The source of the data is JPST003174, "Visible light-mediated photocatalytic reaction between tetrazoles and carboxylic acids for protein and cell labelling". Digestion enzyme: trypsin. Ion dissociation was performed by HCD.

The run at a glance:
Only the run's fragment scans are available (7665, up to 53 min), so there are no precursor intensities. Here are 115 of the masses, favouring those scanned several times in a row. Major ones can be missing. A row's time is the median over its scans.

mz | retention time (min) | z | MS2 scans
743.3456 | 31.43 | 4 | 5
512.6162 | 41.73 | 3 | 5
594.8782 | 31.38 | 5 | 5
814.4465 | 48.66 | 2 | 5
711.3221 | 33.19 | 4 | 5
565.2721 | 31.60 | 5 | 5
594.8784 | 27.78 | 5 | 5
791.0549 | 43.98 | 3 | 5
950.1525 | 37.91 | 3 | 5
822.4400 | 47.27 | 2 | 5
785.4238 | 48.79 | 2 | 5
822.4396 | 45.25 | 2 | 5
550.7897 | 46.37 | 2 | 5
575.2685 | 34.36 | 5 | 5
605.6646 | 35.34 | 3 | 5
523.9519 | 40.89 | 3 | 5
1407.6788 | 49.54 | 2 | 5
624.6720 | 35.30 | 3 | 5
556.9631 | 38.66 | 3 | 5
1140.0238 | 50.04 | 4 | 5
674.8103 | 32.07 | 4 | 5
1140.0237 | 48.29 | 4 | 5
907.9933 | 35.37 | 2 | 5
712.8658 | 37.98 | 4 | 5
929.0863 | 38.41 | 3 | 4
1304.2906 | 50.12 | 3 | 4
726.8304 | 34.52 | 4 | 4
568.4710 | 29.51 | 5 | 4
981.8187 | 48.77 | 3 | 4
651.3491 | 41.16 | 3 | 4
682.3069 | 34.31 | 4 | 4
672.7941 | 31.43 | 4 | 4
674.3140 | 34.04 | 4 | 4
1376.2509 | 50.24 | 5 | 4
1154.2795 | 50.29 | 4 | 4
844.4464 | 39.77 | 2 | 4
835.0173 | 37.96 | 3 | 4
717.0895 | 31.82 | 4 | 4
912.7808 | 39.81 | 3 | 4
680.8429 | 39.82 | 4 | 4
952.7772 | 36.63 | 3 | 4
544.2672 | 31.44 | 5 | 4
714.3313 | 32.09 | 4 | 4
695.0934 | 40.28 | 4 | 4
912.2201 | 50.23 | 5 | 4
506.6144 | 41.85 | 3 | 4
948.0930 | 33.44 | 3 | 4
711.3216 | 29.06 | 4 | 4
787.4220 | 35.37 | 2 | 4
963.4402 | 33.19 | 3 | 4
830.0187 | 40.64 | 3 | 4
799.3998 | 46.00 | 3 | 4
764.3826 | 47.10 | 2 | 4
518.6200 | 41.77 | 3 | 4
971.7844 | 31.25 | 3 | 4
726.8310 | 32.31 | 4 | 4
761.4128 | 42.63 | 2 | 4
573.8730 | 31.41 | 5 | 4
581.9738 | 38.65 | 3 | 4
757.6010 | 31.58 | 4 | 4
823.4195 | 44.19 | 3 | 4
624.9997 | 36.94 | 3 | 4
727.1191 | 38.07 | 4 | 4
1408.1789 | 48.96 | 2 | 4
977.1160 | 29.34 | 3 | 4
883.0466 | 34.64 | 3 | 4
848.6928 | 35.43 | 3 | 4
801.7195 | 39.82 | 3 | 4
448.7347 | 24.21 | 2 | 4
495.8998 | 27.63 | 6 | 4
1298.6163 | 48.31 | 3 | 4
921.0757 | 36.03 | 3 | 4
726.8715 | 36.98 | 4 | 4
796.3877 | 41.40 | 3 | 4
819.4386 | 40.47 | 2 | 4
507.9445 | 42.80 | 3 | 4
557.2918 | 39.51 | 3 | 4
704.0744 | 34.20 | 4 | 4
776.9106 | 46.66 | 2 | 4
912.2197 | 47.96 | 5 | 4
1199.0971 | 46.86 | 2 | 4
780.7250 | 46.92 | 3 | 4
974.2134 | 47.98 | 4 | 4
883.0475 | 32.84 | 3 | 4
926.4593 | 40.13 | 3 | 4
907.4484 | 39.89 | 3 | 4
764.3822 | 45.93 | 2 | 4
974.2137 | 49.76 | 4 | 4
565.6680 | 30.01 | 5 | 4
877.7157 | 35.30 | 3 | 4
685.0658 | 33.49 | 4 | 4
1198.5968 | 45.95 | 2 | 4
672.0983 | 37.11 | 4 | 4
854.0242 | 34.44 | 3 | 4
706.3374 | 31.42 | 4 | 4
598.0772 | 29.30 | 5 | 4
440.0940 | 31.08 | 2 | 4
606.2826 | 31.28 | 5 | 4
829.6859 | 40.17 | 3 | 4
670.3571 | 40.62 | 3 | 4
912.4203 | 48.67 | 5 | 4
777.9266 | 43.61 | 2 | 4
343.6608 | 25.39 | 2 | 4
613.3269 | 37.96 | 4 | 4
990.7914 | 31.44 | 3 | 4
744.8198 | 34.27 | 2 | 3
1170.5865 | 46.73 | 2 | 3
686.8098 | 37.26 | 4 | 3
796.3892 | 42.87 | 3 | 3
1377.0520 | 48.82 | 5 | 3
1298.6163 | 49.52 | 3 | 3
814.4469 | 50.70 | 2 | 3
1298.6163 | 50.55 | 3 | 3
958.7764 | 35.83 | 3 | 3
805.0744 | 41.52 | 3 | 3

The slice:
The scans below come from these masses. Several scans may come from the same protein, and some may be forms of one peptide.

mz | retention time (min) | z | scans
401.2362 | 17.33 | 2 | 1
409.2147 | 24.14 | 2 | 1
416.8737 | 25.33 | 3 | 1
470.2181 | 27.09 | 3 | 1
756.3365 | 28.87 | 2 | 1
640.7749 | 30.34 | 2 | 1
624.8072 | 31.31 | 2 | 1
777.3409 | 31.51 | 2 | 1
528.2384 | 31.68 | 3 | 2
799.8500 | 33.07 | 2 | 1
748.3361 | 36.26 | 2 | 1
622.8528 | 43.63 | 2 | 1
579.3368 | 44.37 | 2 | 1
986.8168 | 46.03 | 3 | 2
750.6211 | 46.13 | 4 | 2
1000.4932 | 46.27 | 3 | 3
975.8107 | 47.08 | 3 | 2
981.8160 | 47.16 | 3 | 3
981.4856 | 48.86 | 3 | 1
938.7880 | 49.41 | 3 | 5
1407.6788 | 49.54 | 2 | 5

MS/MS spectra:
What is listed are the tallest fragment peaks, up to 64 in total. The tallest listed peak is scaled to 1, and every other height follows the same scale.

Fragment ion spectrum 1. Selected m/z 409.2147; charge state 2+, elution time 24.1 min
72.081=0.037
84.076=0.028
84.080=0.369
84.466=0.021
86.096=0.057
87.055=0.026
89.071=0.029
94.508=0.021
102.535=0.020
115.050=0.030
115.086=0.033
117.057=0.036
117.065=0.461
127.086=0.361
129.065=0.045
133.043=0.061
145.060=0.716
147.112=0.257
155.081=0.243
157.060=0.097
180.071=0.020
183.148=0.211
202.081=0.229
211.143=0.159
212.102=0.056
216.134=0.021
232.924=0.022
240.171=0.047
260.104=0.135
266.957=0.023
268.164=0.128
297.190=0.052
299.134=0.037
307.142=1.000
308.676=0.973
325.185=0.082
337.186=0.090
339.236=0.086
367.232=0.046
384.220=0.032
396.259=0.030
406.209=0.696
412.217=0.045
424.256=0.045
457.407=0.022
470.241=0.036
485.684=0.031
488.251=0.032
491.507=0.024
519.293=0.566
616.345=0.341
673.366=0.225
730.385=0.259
Peak labels:
imm(V) 72.08
imm(K-NH3) 84.08
imm(L/I) 86.10
int(GG-CO) 87.06
int(GG) 115.05
a2 117.07
int(GP-CO) 127.09
imm(C(cam)) 133.04
b2 145.06
y1 147.11
int(GP) 155.08
int(PL-CO) 183.15
b3 202.08
int(PL) 211.14
int(GGP) 212.10
int(VC(+57.02)) 260.10
int(GPL) 268.16
b4 299.13
y2 307.14
y5²⁺ 308.68
int(GGPL) 325.19
y6²⁺ 337.19
int(GPLV) 367.23
a5 384.22
y3 406.21
b5 412.22
int(PLVC(+57.02)) 470.24
y4 519.29
y5 616.35
y6 673.37
y7 730.39
Shortlist:
1. SGGPLVC(+57.02)K, probability 0.99

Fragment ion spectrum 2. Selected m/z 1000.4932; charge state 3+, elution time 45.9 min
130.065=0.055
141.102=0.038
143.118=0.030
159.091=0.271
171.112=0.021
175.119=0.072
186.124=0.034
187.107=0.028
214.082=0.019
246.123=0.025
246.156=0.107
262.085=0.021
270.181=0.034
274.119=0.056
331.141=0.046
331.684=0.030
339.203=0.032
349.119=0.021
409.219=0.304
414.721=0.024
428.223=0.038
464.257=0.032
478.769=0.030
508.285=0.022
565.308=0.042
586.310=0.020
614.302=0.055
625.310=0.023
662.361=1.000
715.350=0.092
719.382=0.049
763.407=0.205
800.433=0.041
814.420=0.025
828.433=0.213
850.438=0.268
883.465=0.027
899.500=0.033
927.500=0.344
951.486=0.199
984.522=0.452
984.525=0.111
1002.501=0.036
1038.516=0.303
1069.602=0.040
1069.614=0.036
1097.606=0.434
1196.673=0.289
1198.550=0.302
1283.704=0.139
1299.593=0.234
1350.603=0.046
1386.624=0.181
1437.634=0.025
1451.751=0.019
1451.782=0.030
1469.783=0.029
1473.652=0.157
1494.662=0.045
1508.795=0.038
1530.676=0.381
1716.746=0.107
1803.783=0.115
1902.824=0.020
Peak labels:
int(GI-CO) 143.12
imm(W) 159.09
int(GI) 171.11
y1 175.12
b1 186.12
int(VS) 187.11
int(SW-CO) 246.12
y2 246.16
int(TC(+57.02)) 262.09
int(LVG) 270.18
int(SW) 274.12
int(SWG) 331.14
y6²⁺ 331.68
int(STC(+57.02)) 349.12
y3 409.22
b7²⁺ 414.72
b4 428.22
b8²⁺ 464.26
y4 508.29
y5 565.31
a5 586.31
b5 614.30
y6 662.36
b6 715.35
y7 763.41
a7 800.43
b7 828.43
y8 850.44
a8 899.50
b8 927.50
y9 951.49
b9 984.53
y10 1038.52
a10 1069.61
b10 1097.61
b11 1196.67
y11 1198.55
b12 1283.70
y12 1299.59
y13 1386.62
b13-H2O 1451.78
b13 1469.78
y14 1473.65
b14-H2O 1508.80
y15 1530.68
y16 1716.75
y17 1803.78
Shortlist:
1. (+57.02)-KNGAWTLVGIVSWGSSTC(+57.02)STSTPGVYAR, probability 0.45
2. K(+57.02)NGAWTLVGIVSWGSSTC(+57.02)STSTPGVYAR, probability 0.45

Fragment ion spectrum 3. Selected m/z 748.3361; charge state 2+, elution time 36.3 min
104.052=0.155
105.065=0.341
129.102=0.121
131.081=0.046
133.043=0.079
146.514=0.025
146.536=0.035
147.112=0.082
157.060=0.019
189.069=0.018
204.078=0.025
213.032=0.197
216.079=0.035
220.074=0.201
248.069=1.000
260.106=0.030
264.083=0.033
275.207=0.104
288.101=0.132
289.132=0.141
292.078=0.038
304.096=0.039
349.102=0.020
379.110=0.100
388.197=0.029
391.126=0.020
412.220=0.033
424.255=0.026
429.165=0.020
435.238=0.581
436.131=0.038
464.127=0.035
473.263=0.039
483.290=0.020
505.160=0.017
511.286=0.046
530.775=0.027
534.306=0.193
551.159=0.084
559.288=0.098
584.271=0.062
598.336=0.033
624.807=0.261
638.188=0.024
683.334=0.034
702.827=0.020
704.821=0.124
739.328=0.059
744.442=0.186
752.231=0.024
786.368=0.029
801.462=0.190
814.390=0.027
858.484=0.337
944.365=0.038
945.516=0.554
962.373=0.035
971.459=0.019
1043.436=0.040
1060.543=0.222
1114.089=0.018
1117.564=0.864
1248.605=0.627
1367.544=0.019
Peak labels:
imm(M) 104.05
y1-H2O 129.10
imm(C(cam)) 133.04
y1 147.11
int(MG) 189.07
a2 220.07
b2 248.07
int(VC(+57.02)) 260.11
int(C(+57.02)M-CO) 264.08
y2 275.21
int(C(+57.02)K) 289.13
int(C(+57.02)M) 292.08
int(MGD) 304.10
int(C(+57.02)MG) 349.10
b3 379.11
int(MGDS) 391.13
y3 435.24
b4 436.13
int(C(+57.02)MGD) 464.13
y9²⁺ 473.26
y10²⁺ 530.78
y4 534.31
b5 551.16
y11²⁺ 559.29
int(PLVC(+57.02)K) 598.34
y12²⁺ 624.81
b6 638.19
y13²⁺ 704.82
precursor-H2O²⁺ 739.33
y6 744.44
b8 752.23
y7 801.46
y8 858.48
b10-H2O 944.37
y9 945.52
b10 962.37
b11-H2O 1043.44
y10 1060.54
y11 1117.56
y12 1248.61
Shortlist:
1. SC(+57.02)MGDSGGPLVC(+57.02)KK, probability 0.99

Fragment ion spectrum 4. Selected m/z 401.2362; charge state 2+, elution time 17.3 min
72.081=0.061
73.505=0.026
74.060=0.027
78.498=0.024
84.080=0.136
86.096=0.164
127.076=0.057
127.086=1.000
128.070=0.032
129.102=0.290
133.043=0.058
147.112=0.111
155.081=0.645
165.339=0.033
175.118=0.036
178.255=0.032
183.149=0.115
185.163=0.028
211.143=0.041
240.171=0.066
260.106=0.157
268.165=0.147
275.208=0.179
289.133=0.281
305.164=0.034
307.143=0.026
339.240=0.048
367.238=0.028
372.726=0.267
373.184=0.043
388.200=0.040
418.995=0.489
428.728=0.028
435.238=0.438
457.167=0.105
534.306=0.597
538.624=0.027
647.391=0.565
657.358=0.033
Relative to scan 3, this peptide measures about 694.20 Da lighter. The peaks in common include that scan's y1, y2, y3 and y4. Shifted by that mass: scan 3's b10 to 268.17 (b3 here).
Peak labels:
imm(V) 72.08
imm(K-NH3) 84.08
imm(L/I) 86.10
a2 127.09
y1-H2O 129.10
imm(C(cam)) 133.04
y1 147.11
b2 155.08
int(PL-CO) 183.15
int(PL) 211.14
a3 240.17
int(VC(+57.02)) 260.11
b3 268.17
y2 275.21
int(C(+57.02)K) 289.13
a4 339.24
b4 367.24
y6²⁺ 372.73
int(VC(+57.02)K) 388.20
y3 435.24
y4 534.31
y5 647.39
Shortlist:
1. GPLVC(+57.02)KK, probability 0.99

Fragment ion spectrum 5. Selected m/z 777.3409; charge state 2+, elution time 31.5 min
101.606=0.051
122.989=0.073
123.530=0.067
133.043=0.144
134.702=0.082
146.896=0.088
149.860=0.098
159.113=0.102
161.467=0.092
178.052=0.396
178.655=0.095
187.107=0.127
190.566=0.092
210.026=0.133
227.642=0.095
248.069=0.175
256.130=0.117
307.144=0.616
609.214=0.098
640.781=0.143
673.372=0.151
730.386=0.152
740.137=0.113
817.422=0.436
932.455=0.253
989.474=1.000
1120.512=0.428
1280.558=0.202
Compared with scan 1, the neutral mass is about 736.25 Da heavier. The peaks in common include that scan's y2, y6 and y7.
Peak labels:
imm(C(cam)) 133.04
a2 159.11
b2 187.11
int(SC(+57.02)) 248.07
b3-H2O 256.13
y2 307.14
y12²⁺ 640.78
y6 673.37
y7 730.39
y8 817.42
y9 932.46
y10 989.47
y11 1120.51
y12 1280.56
Shortlist:
1. VSSC(+57.02)MGDSGGPLVC(+57.02)K, probability 0.99

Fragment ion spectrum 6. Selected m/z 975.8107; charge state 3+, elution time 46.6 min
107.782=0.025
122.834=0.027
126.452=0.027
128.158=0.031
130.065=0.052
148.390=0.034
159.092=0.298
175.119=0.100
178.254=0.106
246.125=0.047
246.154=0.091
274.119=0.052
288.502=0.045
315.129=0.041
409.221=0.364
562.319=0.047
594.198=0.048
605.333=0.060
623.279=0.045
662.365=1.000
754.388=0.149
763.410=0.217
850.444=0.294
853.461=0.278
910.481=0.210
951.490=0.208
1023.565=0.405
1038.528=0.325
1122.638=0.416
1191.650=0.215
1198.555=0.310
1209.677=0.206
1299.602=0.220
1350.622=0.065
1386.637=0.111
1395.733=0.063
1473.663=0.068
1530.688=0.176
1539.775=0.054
Peak labels:
imm(W) 159.09
y1 175.12
int(SW-CO) 246.13
y2 246.15
int(SW) 274.12
y3 409.22
b12²⁺ 605.33
y6 662.37
b7 754.39
y7 763.41
y8 850.44
b8 853.46
b9 910.48
y9 951.49
b10 1023.57
y10 1038.53
b11 1122.64
b12-H2O 1191.65
y11 1198.56
b12 1209.68
y12 1299.60
y13 1386.64
b13 1395.73
y14 1473.66
y15 1530.69
Shortlist:
1. KN(-17.03)GAWTLVGIVSWGSSTC(+57.02)STSTPGVYAR, probability 0.70

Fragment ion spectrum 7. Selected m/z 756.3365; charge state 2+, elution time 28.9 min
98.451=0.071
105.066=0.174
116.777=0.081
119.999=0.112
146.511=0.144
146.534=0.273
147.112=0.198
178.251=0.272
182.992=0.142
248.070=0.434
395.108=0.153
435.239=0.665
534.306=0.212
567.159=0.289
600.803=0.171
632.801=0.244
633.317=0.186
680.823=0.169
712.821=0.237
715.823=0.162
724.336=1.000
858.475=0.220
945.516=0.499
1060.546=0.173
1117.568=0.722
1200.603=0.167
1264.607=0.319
Against scan 3, this peptide measures about 16.00 Da heavier. The peaks in common include that scan's b2, y1, y3, y4, y8, y9, y10 and y11. Shifted by that mass, divided by the ion's charge: scan 3's b3 to 395.11, b5 to 567.16, y12 to 1264.61, y12²⁺ to 632.80, y13²⁺ to 712.82.
Peak labels:
y1 147.11
b2 248.07
b3 395.11
y3 435.24
y4 534.31
b5 567.16
y12-CH4SO²⁺ 600.80
y12²⁺ 632.80
y13-CH4SO²⁺ 680.82
y13²⁺ 712.82
precursor-CH4SO²⁺ 724.34
y8 858.48
y9 945.52
y10 1060.55
y11 1117.57
y12-CH4SO 1200.60
y12 1264.61
Shortlist:
1. SC(+57.02)M(+15.99)GDSGGPLVC(+57.02)KK, probability 0.99

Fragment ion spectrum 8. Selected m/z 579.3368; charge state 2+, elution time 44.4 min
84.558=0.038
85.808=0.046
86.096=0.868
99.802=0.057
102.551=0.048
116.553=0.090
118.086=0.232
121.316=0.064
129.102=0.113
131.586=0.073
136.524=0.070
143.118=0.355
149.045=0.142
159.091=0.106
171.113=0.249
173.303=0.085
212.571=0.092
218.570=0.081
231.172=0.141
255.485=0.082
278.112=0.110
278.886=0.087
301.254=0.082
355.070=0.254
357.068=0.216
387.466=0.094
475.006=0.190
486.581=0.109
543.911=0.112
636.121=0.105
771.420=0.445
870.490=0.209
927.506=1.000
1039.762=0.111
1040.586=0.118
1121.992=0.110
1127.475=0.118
Peak labels:
imm(L/I) 86.10
y1 118.09
int(GI-CO) 143.12
imm(W) 159.09
int(GI) 171.11
y2 231.17
b7 771.42
b8 870.49
b9 927.51
b10 1040.59
Shortlist:
1. KNGAWTLVGIV, probability 0.70

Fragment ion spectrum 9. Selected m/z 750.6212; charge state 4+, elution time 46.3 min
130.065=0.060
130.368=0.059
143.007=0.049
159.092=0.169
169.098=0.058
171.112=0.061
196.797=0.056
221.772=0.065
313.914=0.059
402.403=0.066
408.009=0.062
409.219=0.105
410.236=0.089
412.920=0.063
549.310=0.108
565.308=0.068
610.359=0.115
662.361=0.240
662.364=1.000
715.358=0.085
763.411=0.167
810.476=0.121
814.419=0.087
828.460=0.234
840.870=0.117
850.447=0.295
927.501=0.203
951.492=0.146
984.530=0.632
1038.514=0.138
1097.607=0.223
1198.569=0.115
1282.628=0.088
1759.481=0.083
Peak labels:
imm(W) 159.09
int(GI) 171.11
y3 409.22
b10²⁺ 549.31
y5 565.31
y6 662.36
b6 715.36
y7 763.41
y8 850.45
b8 927.50
y9 951.49
b9 984.53
y10 1038.51
b10 1097.61
y11 1198.57
Shortlist:
1. (+57.02)-KNGAWTLVGIVSWGSSTC(+57.02)STSTPGVYAR, probability 0.20
2. K(+57.02)NGAWTLVGIVSWGSSTC(+57.02)STSTPGVYAR, probability 0.15

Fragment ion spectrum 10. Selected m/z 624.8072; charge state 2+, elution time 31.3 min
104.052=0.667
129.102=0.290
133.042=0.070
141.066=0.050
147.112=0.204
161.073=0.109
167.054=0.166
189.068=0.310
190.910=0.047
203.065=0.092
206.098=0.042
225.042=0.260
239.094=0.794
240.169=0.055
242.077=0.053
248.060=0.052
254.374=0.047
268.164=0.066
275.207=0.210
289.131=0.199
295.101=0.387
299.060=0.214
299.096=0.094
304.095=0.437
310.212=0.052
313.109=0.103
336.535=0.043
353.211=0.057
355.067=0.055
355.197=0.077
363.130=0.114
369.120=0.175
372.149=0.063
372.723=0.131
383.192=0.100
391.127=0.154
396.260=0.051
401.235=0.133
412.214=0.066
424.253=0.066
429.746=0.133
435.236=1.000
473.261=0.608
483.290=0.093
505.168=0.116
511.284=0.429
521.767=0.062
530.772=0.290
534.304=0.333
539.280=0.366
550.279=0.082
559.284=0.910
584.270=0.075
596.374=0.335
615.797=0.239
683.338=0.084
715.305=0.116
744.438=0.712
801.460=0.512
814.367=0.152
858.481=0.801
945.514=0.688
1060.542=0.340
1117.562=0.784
Against scan 3, this peptide measures about 247.06 Da lighter. Shared peaks include scan 3's y7, y8, y9, y9²⁺, y10, y10²⁺, y11 and y11²⁺. Moved by the same mass: scan 3's b4 to 189.07 (b2 here), b5 to 304.10 (b3 here), b6 to 391.13 (b4 here), b8 to 505.17 (b6 here), b10 to 715.31 (b8 here).
Peak labels:
imm(M) 104.05
y1-H2O 129.10
imm(C(cam)) 133.04
y1 147.11
a2 161.07
b2 189.07
int(DS) 203.07
int(GPL) 268.16
y2 275.21
int(C(+57.02)K) 289.13
b3 304.10
int(PLV) 310.21
a4 363.13
y6²⁺ 372.72
b4 391.13
y7²⁺ 401.24
y8²⁺ 429.75
y3 435.24
y9²⁺ 473.26
b6 505.17
y10-H2O²⁺ 521.77
y10²⁺ 530.77
y4 534.30
y11-H2O²⁺ 550.28
y11²⁺ 559.28
precursor-H2O²⁺ 615.80
b8 715.31
y6 744.44
y7 801.46
b9 814.37
y8 858.48
y9 945.51
y10 1060.54
y11 1117.56
Shortlist:
1. MGDSGGPLVC(+57.02)KK, probability 0.99

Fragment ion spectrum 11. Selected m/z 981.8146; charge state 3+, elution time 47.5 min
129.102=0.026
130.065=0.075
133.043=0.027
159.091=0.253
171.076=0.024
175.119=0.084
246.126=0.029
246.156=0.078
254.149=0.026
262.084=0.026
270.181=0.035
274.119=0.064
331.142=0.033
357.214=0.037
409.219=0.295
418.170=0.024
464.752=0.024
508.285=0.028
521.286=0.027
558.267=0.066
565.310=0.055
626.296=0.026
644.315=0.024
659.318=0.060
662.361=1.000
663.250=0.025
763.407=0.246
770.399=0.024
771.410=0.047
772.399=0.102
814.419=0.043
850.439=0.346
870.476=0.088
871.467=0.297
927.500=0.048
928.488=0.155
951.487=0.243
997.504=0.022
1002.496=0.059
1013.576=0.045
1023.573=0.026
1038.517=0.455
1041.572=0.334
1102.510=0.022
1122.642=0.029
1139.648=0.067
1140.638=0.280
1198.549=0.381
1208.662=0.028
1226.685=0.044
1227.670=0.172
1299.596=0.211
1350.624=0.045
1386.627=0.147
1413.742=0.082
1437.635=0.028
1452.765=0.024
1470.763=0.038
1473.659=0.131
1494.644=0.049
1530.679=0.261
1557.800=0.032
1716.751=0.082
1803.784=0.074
Peak labels:
imm(C(cam)) 133.04
imm(W) 159.09
y1 175.12
y2 246.16
int(PGV) 254.15
int(TC(+57.02)) 262.08
int(LVG) 270.18
int(SW) 274.12
int(GIVS) 357.21
y3 409.22
int(SWGS) 418.17
b9²⁺ 464.75
y4 508.29
b10²⁺ 521.29
b5 558.27
y5 565.31
b6 659.32
y6 662.36
y7 763.41
b15-H2O²⁺ 770.40
b7 772.40
y8 850.44
b8 871.47
b9 928.49
y9 951.49
a10 1013.58
b10-H2O 1023.57
y10 1038.52
b10 1041.57
b11-H2O 1122.64
b11 1140.64
y11 1198.55
b12 1227.67
y12 1299.60
y13 1386.63
b13 1413.74
b14-H2O 1452.77
b14 1470.76
y14 1473.66
y15 1530.68
b15 1557.80
y16 1716.75
y17 1803.78
Shortlist:
1. KN(+0.98)GAWTLVGIVSWGSSTC(+57.02)STSTPGVYAR, probability 0.95

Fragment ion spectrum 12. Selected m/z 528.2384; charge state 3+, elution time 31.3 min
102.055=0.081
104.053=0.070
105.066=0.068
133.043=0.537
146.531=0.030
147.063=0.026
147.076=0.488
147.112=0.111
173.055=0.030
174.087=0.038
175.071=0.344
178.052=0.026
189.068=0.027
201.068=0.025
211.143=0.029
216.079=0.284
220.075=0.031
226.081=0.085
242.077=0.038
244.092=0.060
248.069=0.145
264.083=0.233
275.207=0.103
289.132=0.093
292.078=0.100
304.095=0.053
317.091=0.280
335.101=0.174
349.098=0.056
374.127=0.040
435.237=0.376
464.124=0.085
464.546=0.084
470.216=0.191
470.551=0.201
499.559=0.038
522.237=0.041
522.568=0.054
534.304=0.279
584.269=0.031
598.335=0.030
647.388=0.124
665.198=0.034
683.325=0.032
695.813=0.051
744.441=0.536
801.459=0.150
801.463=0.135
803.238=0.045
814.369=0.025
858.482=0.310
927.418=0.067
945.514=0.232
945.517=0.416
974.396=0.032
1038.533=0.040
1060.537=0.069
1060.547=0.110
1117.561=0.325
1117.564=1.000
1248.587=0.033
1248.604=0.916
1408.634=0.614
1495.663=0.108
Compared with scan 3, the neutral mass is about 87.04 Da heavier. The peaks in common include scan 3's y4, y6, y7, y8, y9, y10, y11 and y12. Shifted by that mass: that scan's b2 to 335.10 (b3 here).
Peak labels:
imm(M) 104.05
imm(C(cam)) 133.04
a2 147.08
y1 147.11
int(GD) 173.06
b2 175.07
int(MG) 189.07
int(PL) 211.14
int(SC(+57.02)-CO) 220.08
int(SC(+57.02)) 248.07
int(C(+57.02)M-CO) 264.08
y2 275.21
int(C(+57.02)K) 289.13
int(C(+57.02)M) 292.08
int(MGD) 304.10
b3-H2O 317.09
b3 335.10
int(C(+57.02)MG) 349.10
y3 435.24
int(C(+57.02)MGD) 464.12
y13³⁺ 470.22
y13³⁺ M+1 470.55
precursor-H2O³⁺ 522.24
precursor-H2O³⁺ M+1 522.57
y4 534.30
int(PLVC(+57.02)K) 598.34
y5 647.39
y13-H2O²⁺ 695.81
y6 744.44
y7 801.46
y8 858.48
y9 945.52
y10 1060.55
y11 1117.56
y12 1248.60
y13 1408.63
y14 1495.66
Shortlist:
1. SSC(+57.02)MGDSGGPLVC(+57.02)KK, probability 0.99

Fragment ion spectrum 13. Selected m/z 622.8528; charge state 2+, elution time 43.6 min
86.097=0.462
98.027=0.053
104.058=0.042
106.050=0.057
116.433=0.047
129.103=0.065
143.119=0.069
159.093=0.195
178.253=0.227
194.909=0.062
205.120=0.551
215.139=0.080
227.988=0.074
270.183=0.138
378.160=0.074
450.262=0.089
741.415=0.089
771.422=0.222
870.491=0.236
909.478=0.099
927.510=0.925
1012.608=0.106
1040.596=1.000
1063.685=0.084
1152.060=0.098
Peak labels:
imm(L/I) 86.10
y1 106.05
imm(W) 159.09
y2 205.12
int(TL) 215.14
int(LVG) 270.18
b7 771.42
b8 870.49
b9 927.51
a10 1012.61
b10 1040.60
Shortlist:
1. KNGAWTLVGIVS, probability 0.90

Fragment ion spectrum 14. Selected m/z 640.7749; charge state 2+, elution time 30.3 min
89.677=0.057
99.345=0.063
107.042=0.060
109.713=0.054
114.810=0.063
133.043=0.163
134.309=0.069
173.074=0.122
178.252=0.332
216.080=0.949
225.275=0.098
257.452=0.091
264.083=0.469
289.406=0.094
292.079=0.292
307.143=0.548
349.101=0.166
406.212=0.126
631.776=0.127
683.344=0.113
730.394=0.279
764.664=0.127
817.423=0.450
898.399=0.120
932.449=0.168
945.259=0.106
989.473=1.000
Relative to scan 5, this peptide measures about 273.13 Da lighter. Shared peaks include scan 5's y2, y7, y8, y9 and y10.
Peak labels:
a1 133.04
a2 264.08
b2 292.08
y2 307.14
b3 349.10
y3 406.21
precursor-H2O²⁺ 631.78
y7 730.39
y8 817.42
y9 932.45
y10 989.47
Shortlist:
1. C(+57.02)MGDSGGPLVC(+57.02)K, probability 0.99

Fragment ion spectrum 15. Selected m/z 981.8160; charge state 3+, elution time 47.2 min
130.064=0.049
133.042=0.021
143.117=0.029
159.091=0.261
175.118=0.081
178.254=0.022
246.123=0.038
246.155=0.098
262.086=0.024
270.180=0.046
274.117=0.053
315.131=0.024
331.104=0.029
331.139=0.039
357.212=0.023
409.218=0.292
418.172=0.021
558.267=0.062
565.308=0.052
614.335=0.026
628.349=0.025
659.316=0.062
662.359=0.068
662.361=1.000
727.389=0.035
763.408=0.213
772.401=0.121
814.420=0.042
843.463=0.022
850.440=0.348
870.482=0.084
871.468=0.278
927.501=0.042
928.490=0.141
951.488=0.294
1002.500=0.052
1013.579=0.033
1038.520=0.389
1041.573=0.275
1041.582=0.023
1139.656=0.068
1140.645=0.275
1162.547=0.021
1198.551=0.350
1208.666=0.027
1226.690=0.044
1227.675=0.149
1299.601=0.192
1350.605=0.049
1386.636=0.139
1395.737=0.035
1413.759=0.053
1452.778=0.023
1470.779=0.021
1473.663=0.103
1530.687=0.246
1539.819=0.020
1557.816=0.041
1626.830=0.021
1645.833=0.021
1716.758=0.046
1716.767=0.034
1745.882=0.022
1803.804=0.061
The same precursor as scan 11 and at about the same time. The peaks in common include that scan's y10, y11, y12, y13, y14, y15, y16 and y17.
Peak labels:
imm(C(cam)) 133.04
imm(W) 159.09
y1 175.12
int(SW-CO) 246.12
y2 246.16
int(TC(+57.02)) 262.09
int(LVG) 270.18
int(SW) 274.12
int(SWG) 331.14
int(GIVS) 357.21
y3 409.22
int(SWGS) 418.17
b5 558.27
y5 565.31
b12²⁺ 614.34
b6 659.32
y6 662.36
y7 763.41
b7 772.40
b16-NH3²⁺ 814.42
y8 850.44
b8 871.47
b9 928.49
y9 951.49
a10 1013.58
y10 1038.52
b10 1041.57
b11 1140.65
y11 1198.55
b12 1227.68
y12 1299.60
y13 1386.64
b13-H2O 1395.74
b13 1413.76
b14-H2O 1452.78
b14 1470.78
y14 1473.66
y15 1530.69
b15 1557.82
b16-H2O 1626.83
y16 1716.77
b17 1745.88
y17 1803.80
Shortlist:
1. KN(+0.98)GAWTLVGIVSWGSSTC(+57.02)STSTPGVYAR, probability 0.95

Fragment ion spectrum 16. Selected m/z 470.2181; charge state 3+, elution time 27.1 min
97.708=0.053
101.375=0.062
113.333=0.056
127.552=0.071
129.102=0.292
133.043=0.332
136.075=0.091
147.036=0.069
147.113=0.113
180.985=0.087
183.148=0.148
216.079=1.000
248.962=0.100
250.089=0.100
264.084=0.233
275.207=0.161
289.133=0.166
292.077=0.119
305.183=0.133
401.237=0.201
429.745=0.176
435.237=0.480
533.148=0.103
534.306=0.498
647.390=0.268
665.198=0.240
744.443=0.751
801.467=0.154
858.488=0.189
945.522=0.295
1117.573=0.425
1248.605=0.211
Compared with scan 3, the neutral mass is about 87.03 Da lighter. The peaks in common include scan 3's y3, y4, y6, y7, y8, y9, y11 and y12. Moved by the same mass, divided by the ion's charge: that scan's b3 to 292.08 (b2 here), b8 to 665.20 (b7 here), y9²⁺ to 429.75 (y8²⁺ here).
Peak labels:
y1-H2O 129.10
a1 133.04
y1 147.11
a2 264.08
y2 275.21
int(C(+57.02)K) 289.13
b2 292.08
y7²⁺ 401.24
y8²⁺ 429.75
y3 435.24
b5-H2O 533.15
y4 534.31
y5 647.39
b7 665.20
y6 744.44
y7 801.47
y8 858.49
y9 945.52
y11 1117.57
y12 1248.61
Shortlist:
1. C(+57.02)MGDSGGPLVC(+57.02)KK, probability 0.99

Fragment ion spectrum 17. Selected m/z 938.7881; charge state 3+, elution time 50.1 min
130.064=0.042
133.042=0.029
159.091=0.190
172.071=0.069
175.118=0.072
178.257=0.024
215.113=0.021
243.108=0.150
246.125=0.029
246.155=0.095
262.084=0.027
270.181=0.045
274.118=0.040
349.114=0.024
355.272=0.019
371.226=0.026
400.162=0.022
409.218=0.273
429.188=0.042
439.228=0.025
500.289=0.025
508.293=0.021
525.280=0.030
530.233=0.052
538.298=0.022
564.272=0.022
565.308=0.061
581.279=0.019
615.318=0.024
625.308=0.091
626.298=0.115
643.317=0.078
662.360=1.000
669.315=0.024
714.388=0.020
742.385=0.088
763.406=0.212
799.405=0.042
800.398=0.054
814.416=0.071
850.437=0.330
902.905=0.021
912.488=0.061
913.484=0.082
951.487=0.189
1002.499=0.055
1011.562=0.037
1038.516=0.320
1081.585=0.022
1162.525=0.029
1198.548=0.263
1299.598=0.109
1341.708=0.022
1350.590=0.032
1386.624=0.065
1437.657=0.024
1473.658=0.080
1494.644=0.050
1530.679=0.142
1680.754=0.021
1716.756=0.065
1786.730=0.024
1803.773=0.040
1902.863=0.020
Against scan 11, the neutral mass is about 129.08 Da lighter. Shared peaks include scan 11's y9, y10, y11, y12, y13, y14, y15 and y16. Moved by the same mass: scan 11's b5 to 429.19 (b4 here), b6 to 530.23 (b5 here), b7 to 643.32 (b6 here), b8 to 742.39 (b7 here), b9 to 799.41 (b8 here).
Peak labels:
imm(C(cam)) 133.04
imm(W) 159.09
b2 172.07
y1 175.12
a3 215.11
b3 243.11
int(SW-CO) 246.13
y2 246.16
int(TC(+57.02)) 262.08
int(LVG) 270.18
int(SW) 274.12
int(STC(+57.02)) 349.11
int(TLVG) 371.23
y3 409.22
b4 429.19
b5 530.23
y5 565.31
a6 615.32
b6-H2O 625.31
b6 643.32
y6 662.36
a7 714.39
b7 742.39
y7 763.41
b8 799.41
y8 850.44
b9 912.49
y9 951.49
b10 1011.56
y10 1038.52
y11 1198.55
y12 1299.60
y13 1386.62
y14 1473.66
y15 1530.68
y16 1716.76
y18 1902.86
Shortlist:
1. NGAWTLVGIVSWGSSTC(+57.02)STSTPGVYAR, probability 0.99

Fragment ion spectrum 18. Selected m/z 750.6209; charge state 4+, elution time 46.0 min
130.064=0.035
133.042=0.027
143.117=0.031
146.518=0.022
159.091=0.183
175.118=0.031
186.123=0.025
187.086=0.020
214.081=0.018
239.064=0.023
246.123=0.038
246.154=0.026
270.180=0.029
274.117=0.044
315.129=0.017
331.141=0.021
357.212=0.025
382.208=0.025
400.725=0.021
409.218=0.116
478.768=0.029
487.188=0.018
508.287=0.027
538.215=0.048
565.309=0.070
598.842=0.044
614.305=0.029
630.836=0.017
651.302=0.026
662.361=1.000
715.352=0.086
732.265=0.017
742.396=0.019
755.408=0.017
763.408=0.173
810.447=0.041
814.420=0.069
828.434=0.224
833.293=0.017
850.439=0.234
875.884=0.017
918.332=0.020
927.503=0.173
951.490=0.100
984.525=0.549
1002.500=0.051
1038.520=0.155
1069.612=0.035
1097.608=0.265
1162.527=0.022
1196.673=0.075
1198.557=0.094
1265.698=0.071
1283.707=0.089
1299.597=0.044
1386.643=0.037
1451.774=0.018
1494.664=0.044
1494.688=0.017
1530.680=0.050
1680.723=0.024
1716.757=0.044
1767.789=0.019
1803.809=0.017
Peak labels:
imm(C(cam)) 133.04
imm(W) 159.09
y1 175.12
int(SW-CO) 246.12
y2 246.15
int(LVG) 270.18
int(SW) 274.12
int(SWG) 331.14
int(GIVS) 357.21
y7²⁺ 382.21
y3 409.22
y4 508.29
y5 565.31
b11²⁺ 598.84
b5 614.31
y6 662.36
b6 715.35
y7 763.41
b7 828.43
y8 850.44
b8 927.50
y9 951.49
b9 984.53
y10 1038.52
a10 1069.61
b10 1097.61
b11 1196.67
y11 1198.56
b12-H2O 1265.70
b12 1283.71
y12 1299.60
b13-H2O 1451.77
y15 1530.68
y16 1716.76
y17 1803.81
Shortlist:
1. K(+57.02)NGAWTLVGIVSWGSSTC(+57.02)STSTPGVYAR, probability 0.45
2. (+57.02)-KNGAWTLVGIVSWGSSTC(+57.02)STSTPGVYAR, probability 0.40

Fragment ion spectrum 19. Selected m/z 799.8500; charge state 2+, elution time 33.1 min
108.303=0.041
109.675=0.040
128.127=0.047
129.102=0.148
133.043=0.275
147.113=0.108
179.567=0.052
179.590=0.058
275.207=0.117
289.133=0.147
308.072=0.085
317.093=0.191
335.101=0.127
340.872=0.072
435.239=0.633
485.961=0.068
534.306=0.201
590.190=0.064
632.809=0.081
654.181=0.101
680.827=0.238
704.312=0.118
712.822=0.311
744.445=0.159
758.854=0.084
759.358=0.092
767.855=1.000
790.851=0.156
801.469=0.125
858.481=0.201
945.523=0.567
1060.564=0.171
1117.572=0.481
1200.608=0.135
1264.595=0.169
Relative to scan 12, the neutral mass is about 15.99 Da heavier. The peaks in common include scan 12's y3, y4, y6, y7, y8, y9, y10 and y11. Moved by the same mass: scan 12's y12 to 1264.60.
Peak labels:
y1-H2O 129.10
imm(C(cam)) 133.04
y1 147.11
y2 275.21
int(C(+57.02)K) 289.13
int(C(+57.02)M(+15.99)) 308.07
b3-H2O 317.09
b3 335.10
y3 435.24
y4 534.31
b6-CH4SO 590.19
y12²⁺ 632.81
b6 654.18
y13-CH4SO²⁺ 680.83
y13-NH3²⁺ 704.31
y13²⁺ 712.82
y6 744.45
precursor-CH4SO²⁺ 767.86
precursor-H2O²⁺ 790.85
y7 801.47
y8 858.48
y9 945.52
y10 1060.56
y11 1117.57
y12-CH4SO 1200.61
y12 1264.60
Shortlist:
1. SSC(+57.02)M(+15.99)GDSGGPLVC(+57.02)KK, probability 0.99

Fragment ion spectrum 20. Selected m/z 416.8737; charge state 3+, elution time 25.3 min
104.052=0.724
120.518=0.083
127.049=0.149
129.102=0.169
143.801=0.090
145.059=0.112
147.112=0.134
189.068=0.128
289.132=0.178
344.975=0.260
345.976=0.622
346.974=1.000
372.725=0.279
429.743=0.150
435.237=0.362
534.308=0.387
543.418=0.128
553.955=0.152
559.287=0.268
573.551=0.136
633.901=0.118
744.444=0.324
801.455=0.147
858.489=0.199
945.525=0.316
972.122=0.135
The same neutral mass as scan 10, at another charge, but 6 min earlier. Recurring here: scan 10's y4, y6, y6²⁺, y7, y8, y8²⁺, y9 and y11²⁺.
Peak labels:
imm(M) 104.05
int(SG-H2O) 127.05
y1-H2O 129.10
int(SG) 145.06
y1 147.11
b2 189.07
int(C(+57.02)K) 289.13
y6²⁺ 372.73
y8²⁺ 429.74
y3 435.24
y4 534.31
y11²⁺ 559.29
y6 744.44
y7 801.46
y8 858.49
y9 945.53
Shortlist:
1. MGDSGGPLVC(+57.02)KK, probability 0.99

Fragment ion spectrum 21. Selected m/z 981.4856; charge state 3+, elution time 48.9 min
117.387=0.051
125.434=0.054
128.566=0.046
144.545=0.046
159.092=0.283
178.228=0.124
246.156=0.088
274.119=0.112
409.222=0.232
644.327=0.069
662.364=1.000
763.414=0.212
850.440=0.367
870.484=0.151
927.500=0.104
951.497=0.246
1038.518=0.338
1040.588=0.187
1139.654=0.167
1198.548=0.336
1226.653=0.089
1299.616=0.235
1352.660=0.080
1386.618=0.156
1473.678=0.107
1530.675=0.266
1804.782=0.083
Relative to scan 11, the neutral mass is about 0.99 Da lighter. Recurring here: scan 11's y8, y9, y10, y11, y12, y13, y14 and y15. Moved by the same mass: scan 11's b8 to 870.48, b9 to 927.50, b10 to 1040.59, b11 to 1139.65.
Peak labels:
imm(W) 159.09
y2 246.16
int(SW) 274.12
y3 409.22
y6 662.36
y7 763.41
y8 850.44
b8 870.48
b9 927.50
y9 951.50
y10 1038.52
b10 1040.59
b11 1139.65
y11 1198.55
y12 1299.62
y13 1386.62
y14 1473.68
y15 1530.68
Shortlist:
1. KNGAWTLVGIVSWGSSTC(+57.02)STSTPGVYAR, probability 0.99

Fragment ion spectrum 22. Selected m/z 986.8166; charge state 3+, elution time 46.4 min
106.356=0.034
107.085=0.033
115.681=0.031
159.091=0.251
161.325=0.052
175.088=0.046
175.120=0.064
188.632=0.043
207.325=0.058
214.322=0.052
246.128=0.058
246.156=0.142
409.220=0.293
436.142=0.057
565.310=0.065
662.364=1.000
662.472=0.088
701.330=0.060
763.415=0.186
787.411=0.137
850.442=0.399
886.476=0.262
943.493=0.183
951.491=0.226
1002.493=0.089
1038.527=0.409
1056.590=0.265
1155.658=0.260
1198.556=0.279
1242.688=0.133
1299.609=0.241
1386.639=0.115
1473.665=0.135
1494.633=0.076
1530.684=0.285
Relative to scan 21, the neutral mass is about 15.99 Da heavier. The peaks in common include that scan's y8, y9, y10, y11, y12, y13, y14 and y15. Shifted by that mass: that scan's b8 to 886.48, b9 to 943.49, b10 to 1056.59, b11 to 1155.66.
Peak labels:
imm(W) 159.09
y1 175.12
y2 246.16
y3 409.22
y5 565.31
y6 662.36
y7 763.42
b7 787.41
y8 850.44
b8 886.48
b9 943.49
y9 951.49
y10 1038.53
b10 1056.59
b11 1155.66
y11 1198.56
b12 1242.69
y12 1299.61
y13 1386.64
y14 1473.67
y15 1530.68
Shortlist:
1. KNGAW(+15.99)TLVGIVSWGSSTC(+57.02)STSTPGVYAR, probability 0.65

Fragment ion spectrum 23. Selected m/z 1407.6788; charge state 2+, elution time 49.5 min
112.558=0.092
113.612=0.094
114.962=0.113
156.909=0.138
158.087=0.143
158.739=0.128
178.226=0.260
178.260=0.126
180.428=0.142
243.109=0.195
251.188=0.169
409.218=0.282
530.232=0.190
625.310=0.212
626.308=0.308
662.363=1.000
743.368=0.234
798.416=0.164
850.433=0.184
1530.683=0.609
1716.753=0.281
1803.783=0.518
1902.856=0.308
The same neutral mass as scan 17, at another charge. The peaks in common include that scan's b3, b5, y3, y6, y8, y15, y16 and y18.
Peak labels:
b3 243.11
y3 409.22
b5 530.23
b6-H2O 625.31
y6 662.36
y8 850.43
y15 1530.68
y16 1716.75
y17 1803.78
y18 1902.86
Shortlist:
1. NGAWTLVGIVSWGSSTC(+57.02)STSTPGVYAR, probability 0.90

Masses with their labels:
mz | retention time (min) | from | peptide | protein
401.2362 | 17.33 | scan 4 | GPLVC(+57.02)KK | Chymotrypsinogen A (P00766)
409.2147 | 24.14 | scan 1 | SGGPLVC(+57.02)K | Chymotrypsinogen A (P00766)
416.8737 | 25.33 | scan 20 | MGDSGGPLVC(+57.02)KK | Chymotrypsinogen A (P00766)
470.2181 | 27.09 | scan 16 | C(+57.02)MGDSGGPLVC(+57.02)KK | Chymotrypsinogen A (P00766)
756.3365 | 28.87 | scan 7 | SC(+57.02)M(+15.99)GDSGGPLVC(+57.02)KK | Chymotrypsinogen A (P00766)
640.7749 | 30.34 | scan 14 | C(+57.02)MGDSGGPLVC(+57.02)K | Chymotrypsinogen A (P00766)
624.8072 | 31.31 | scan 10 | MGDSGGPLVC(+57.02)KK | Chymotrypsinogen A (P00766)
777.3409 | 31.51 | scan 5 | VSSC(+57.02)MGDSGGPLVC(+57.02)K | Chymotrypsinogen A (P00766)
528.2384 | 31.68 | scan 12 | SSC(+57.02)MGDSGGPLVC(+57.02)KK | Chymotrypsinogen A (P00766)
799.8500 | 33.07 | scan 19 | SSC(+57.02)M(+15.99)GDSGGPLVC(+57.02)KK | Chymotrypsinogen A (P00766)
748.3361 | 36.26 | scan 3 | SC(+57.02)MGDSGGPLVC(+57.02)KK | Chymotrypsinogen A (P00766)
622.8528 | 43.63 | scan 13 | KNGAWTLVGIVS | Chymotrypsinogen A (P00766)
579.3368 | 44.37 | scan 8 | KNGAWTLVGIV (uncertain) | Chymotrypsinogen A (P00766), if the peptide is right
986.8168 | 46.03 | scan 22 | KNGAW(+15.99)TLVGIVSWGSSTC(+57.02)STSTPGVYAR (uncertain) | Chymotrypsinogen A (P00766), if the peptide is right
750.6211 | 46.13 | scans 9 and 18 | K(+57.02)NGAWTLVGIVSWGSSTC(+57.02)STSTPGVYAR (site uncertain) | Chymotrypsinogen A (P00766)
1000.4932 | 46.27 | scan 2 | (+57.02)-KNGAWTLVGIVSWGSSTC(+57.02)STSTPGVYAR (site uncertain) | Chymotrypsinogen A (P00766)
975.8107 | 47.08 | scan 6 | KN(-17.03)GAWTLVGIVSWGSSTC(+57.02)STSTPGVYAR (uncertain) | Chymotrypsinogen A (P00766), if the peptide is right
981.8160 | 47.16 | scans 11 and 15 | KN(+0.98)GAWTLVGIVSWGSSTC(+57.02)STSTPGVYAR | Chymotrypsinogen A (P00766)
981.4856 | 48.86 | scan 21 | KNGAWTLVGIVSWGSSTC(+57.02)STSTPGVYAR | Chymotrypsinogen A (P00766)
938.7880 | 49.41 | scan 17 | NGAWTLVGIVSWGSSTC(+57.02)STSTPGVYAR | Chymotrypsinogen A (P00766)
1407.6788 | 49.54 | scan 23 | NGAWTLVGIVSWGSSTC(+57.02)STSTPGVYAR | Chymotrypsinogen A (P00766)

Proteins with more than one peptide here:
- Scans 1, 2, 3, 4, 5, 7, 10, 11, 12, 13, 14, 15, 16, 17, 18, 19, 20, 21 and 23: 11 peptides of Chymotrypsinogen A (P00766, Bos taurus). These scans cover residues 188-230 of its 245 residues. Scans 6, 8, 9 and 22 may belong here too.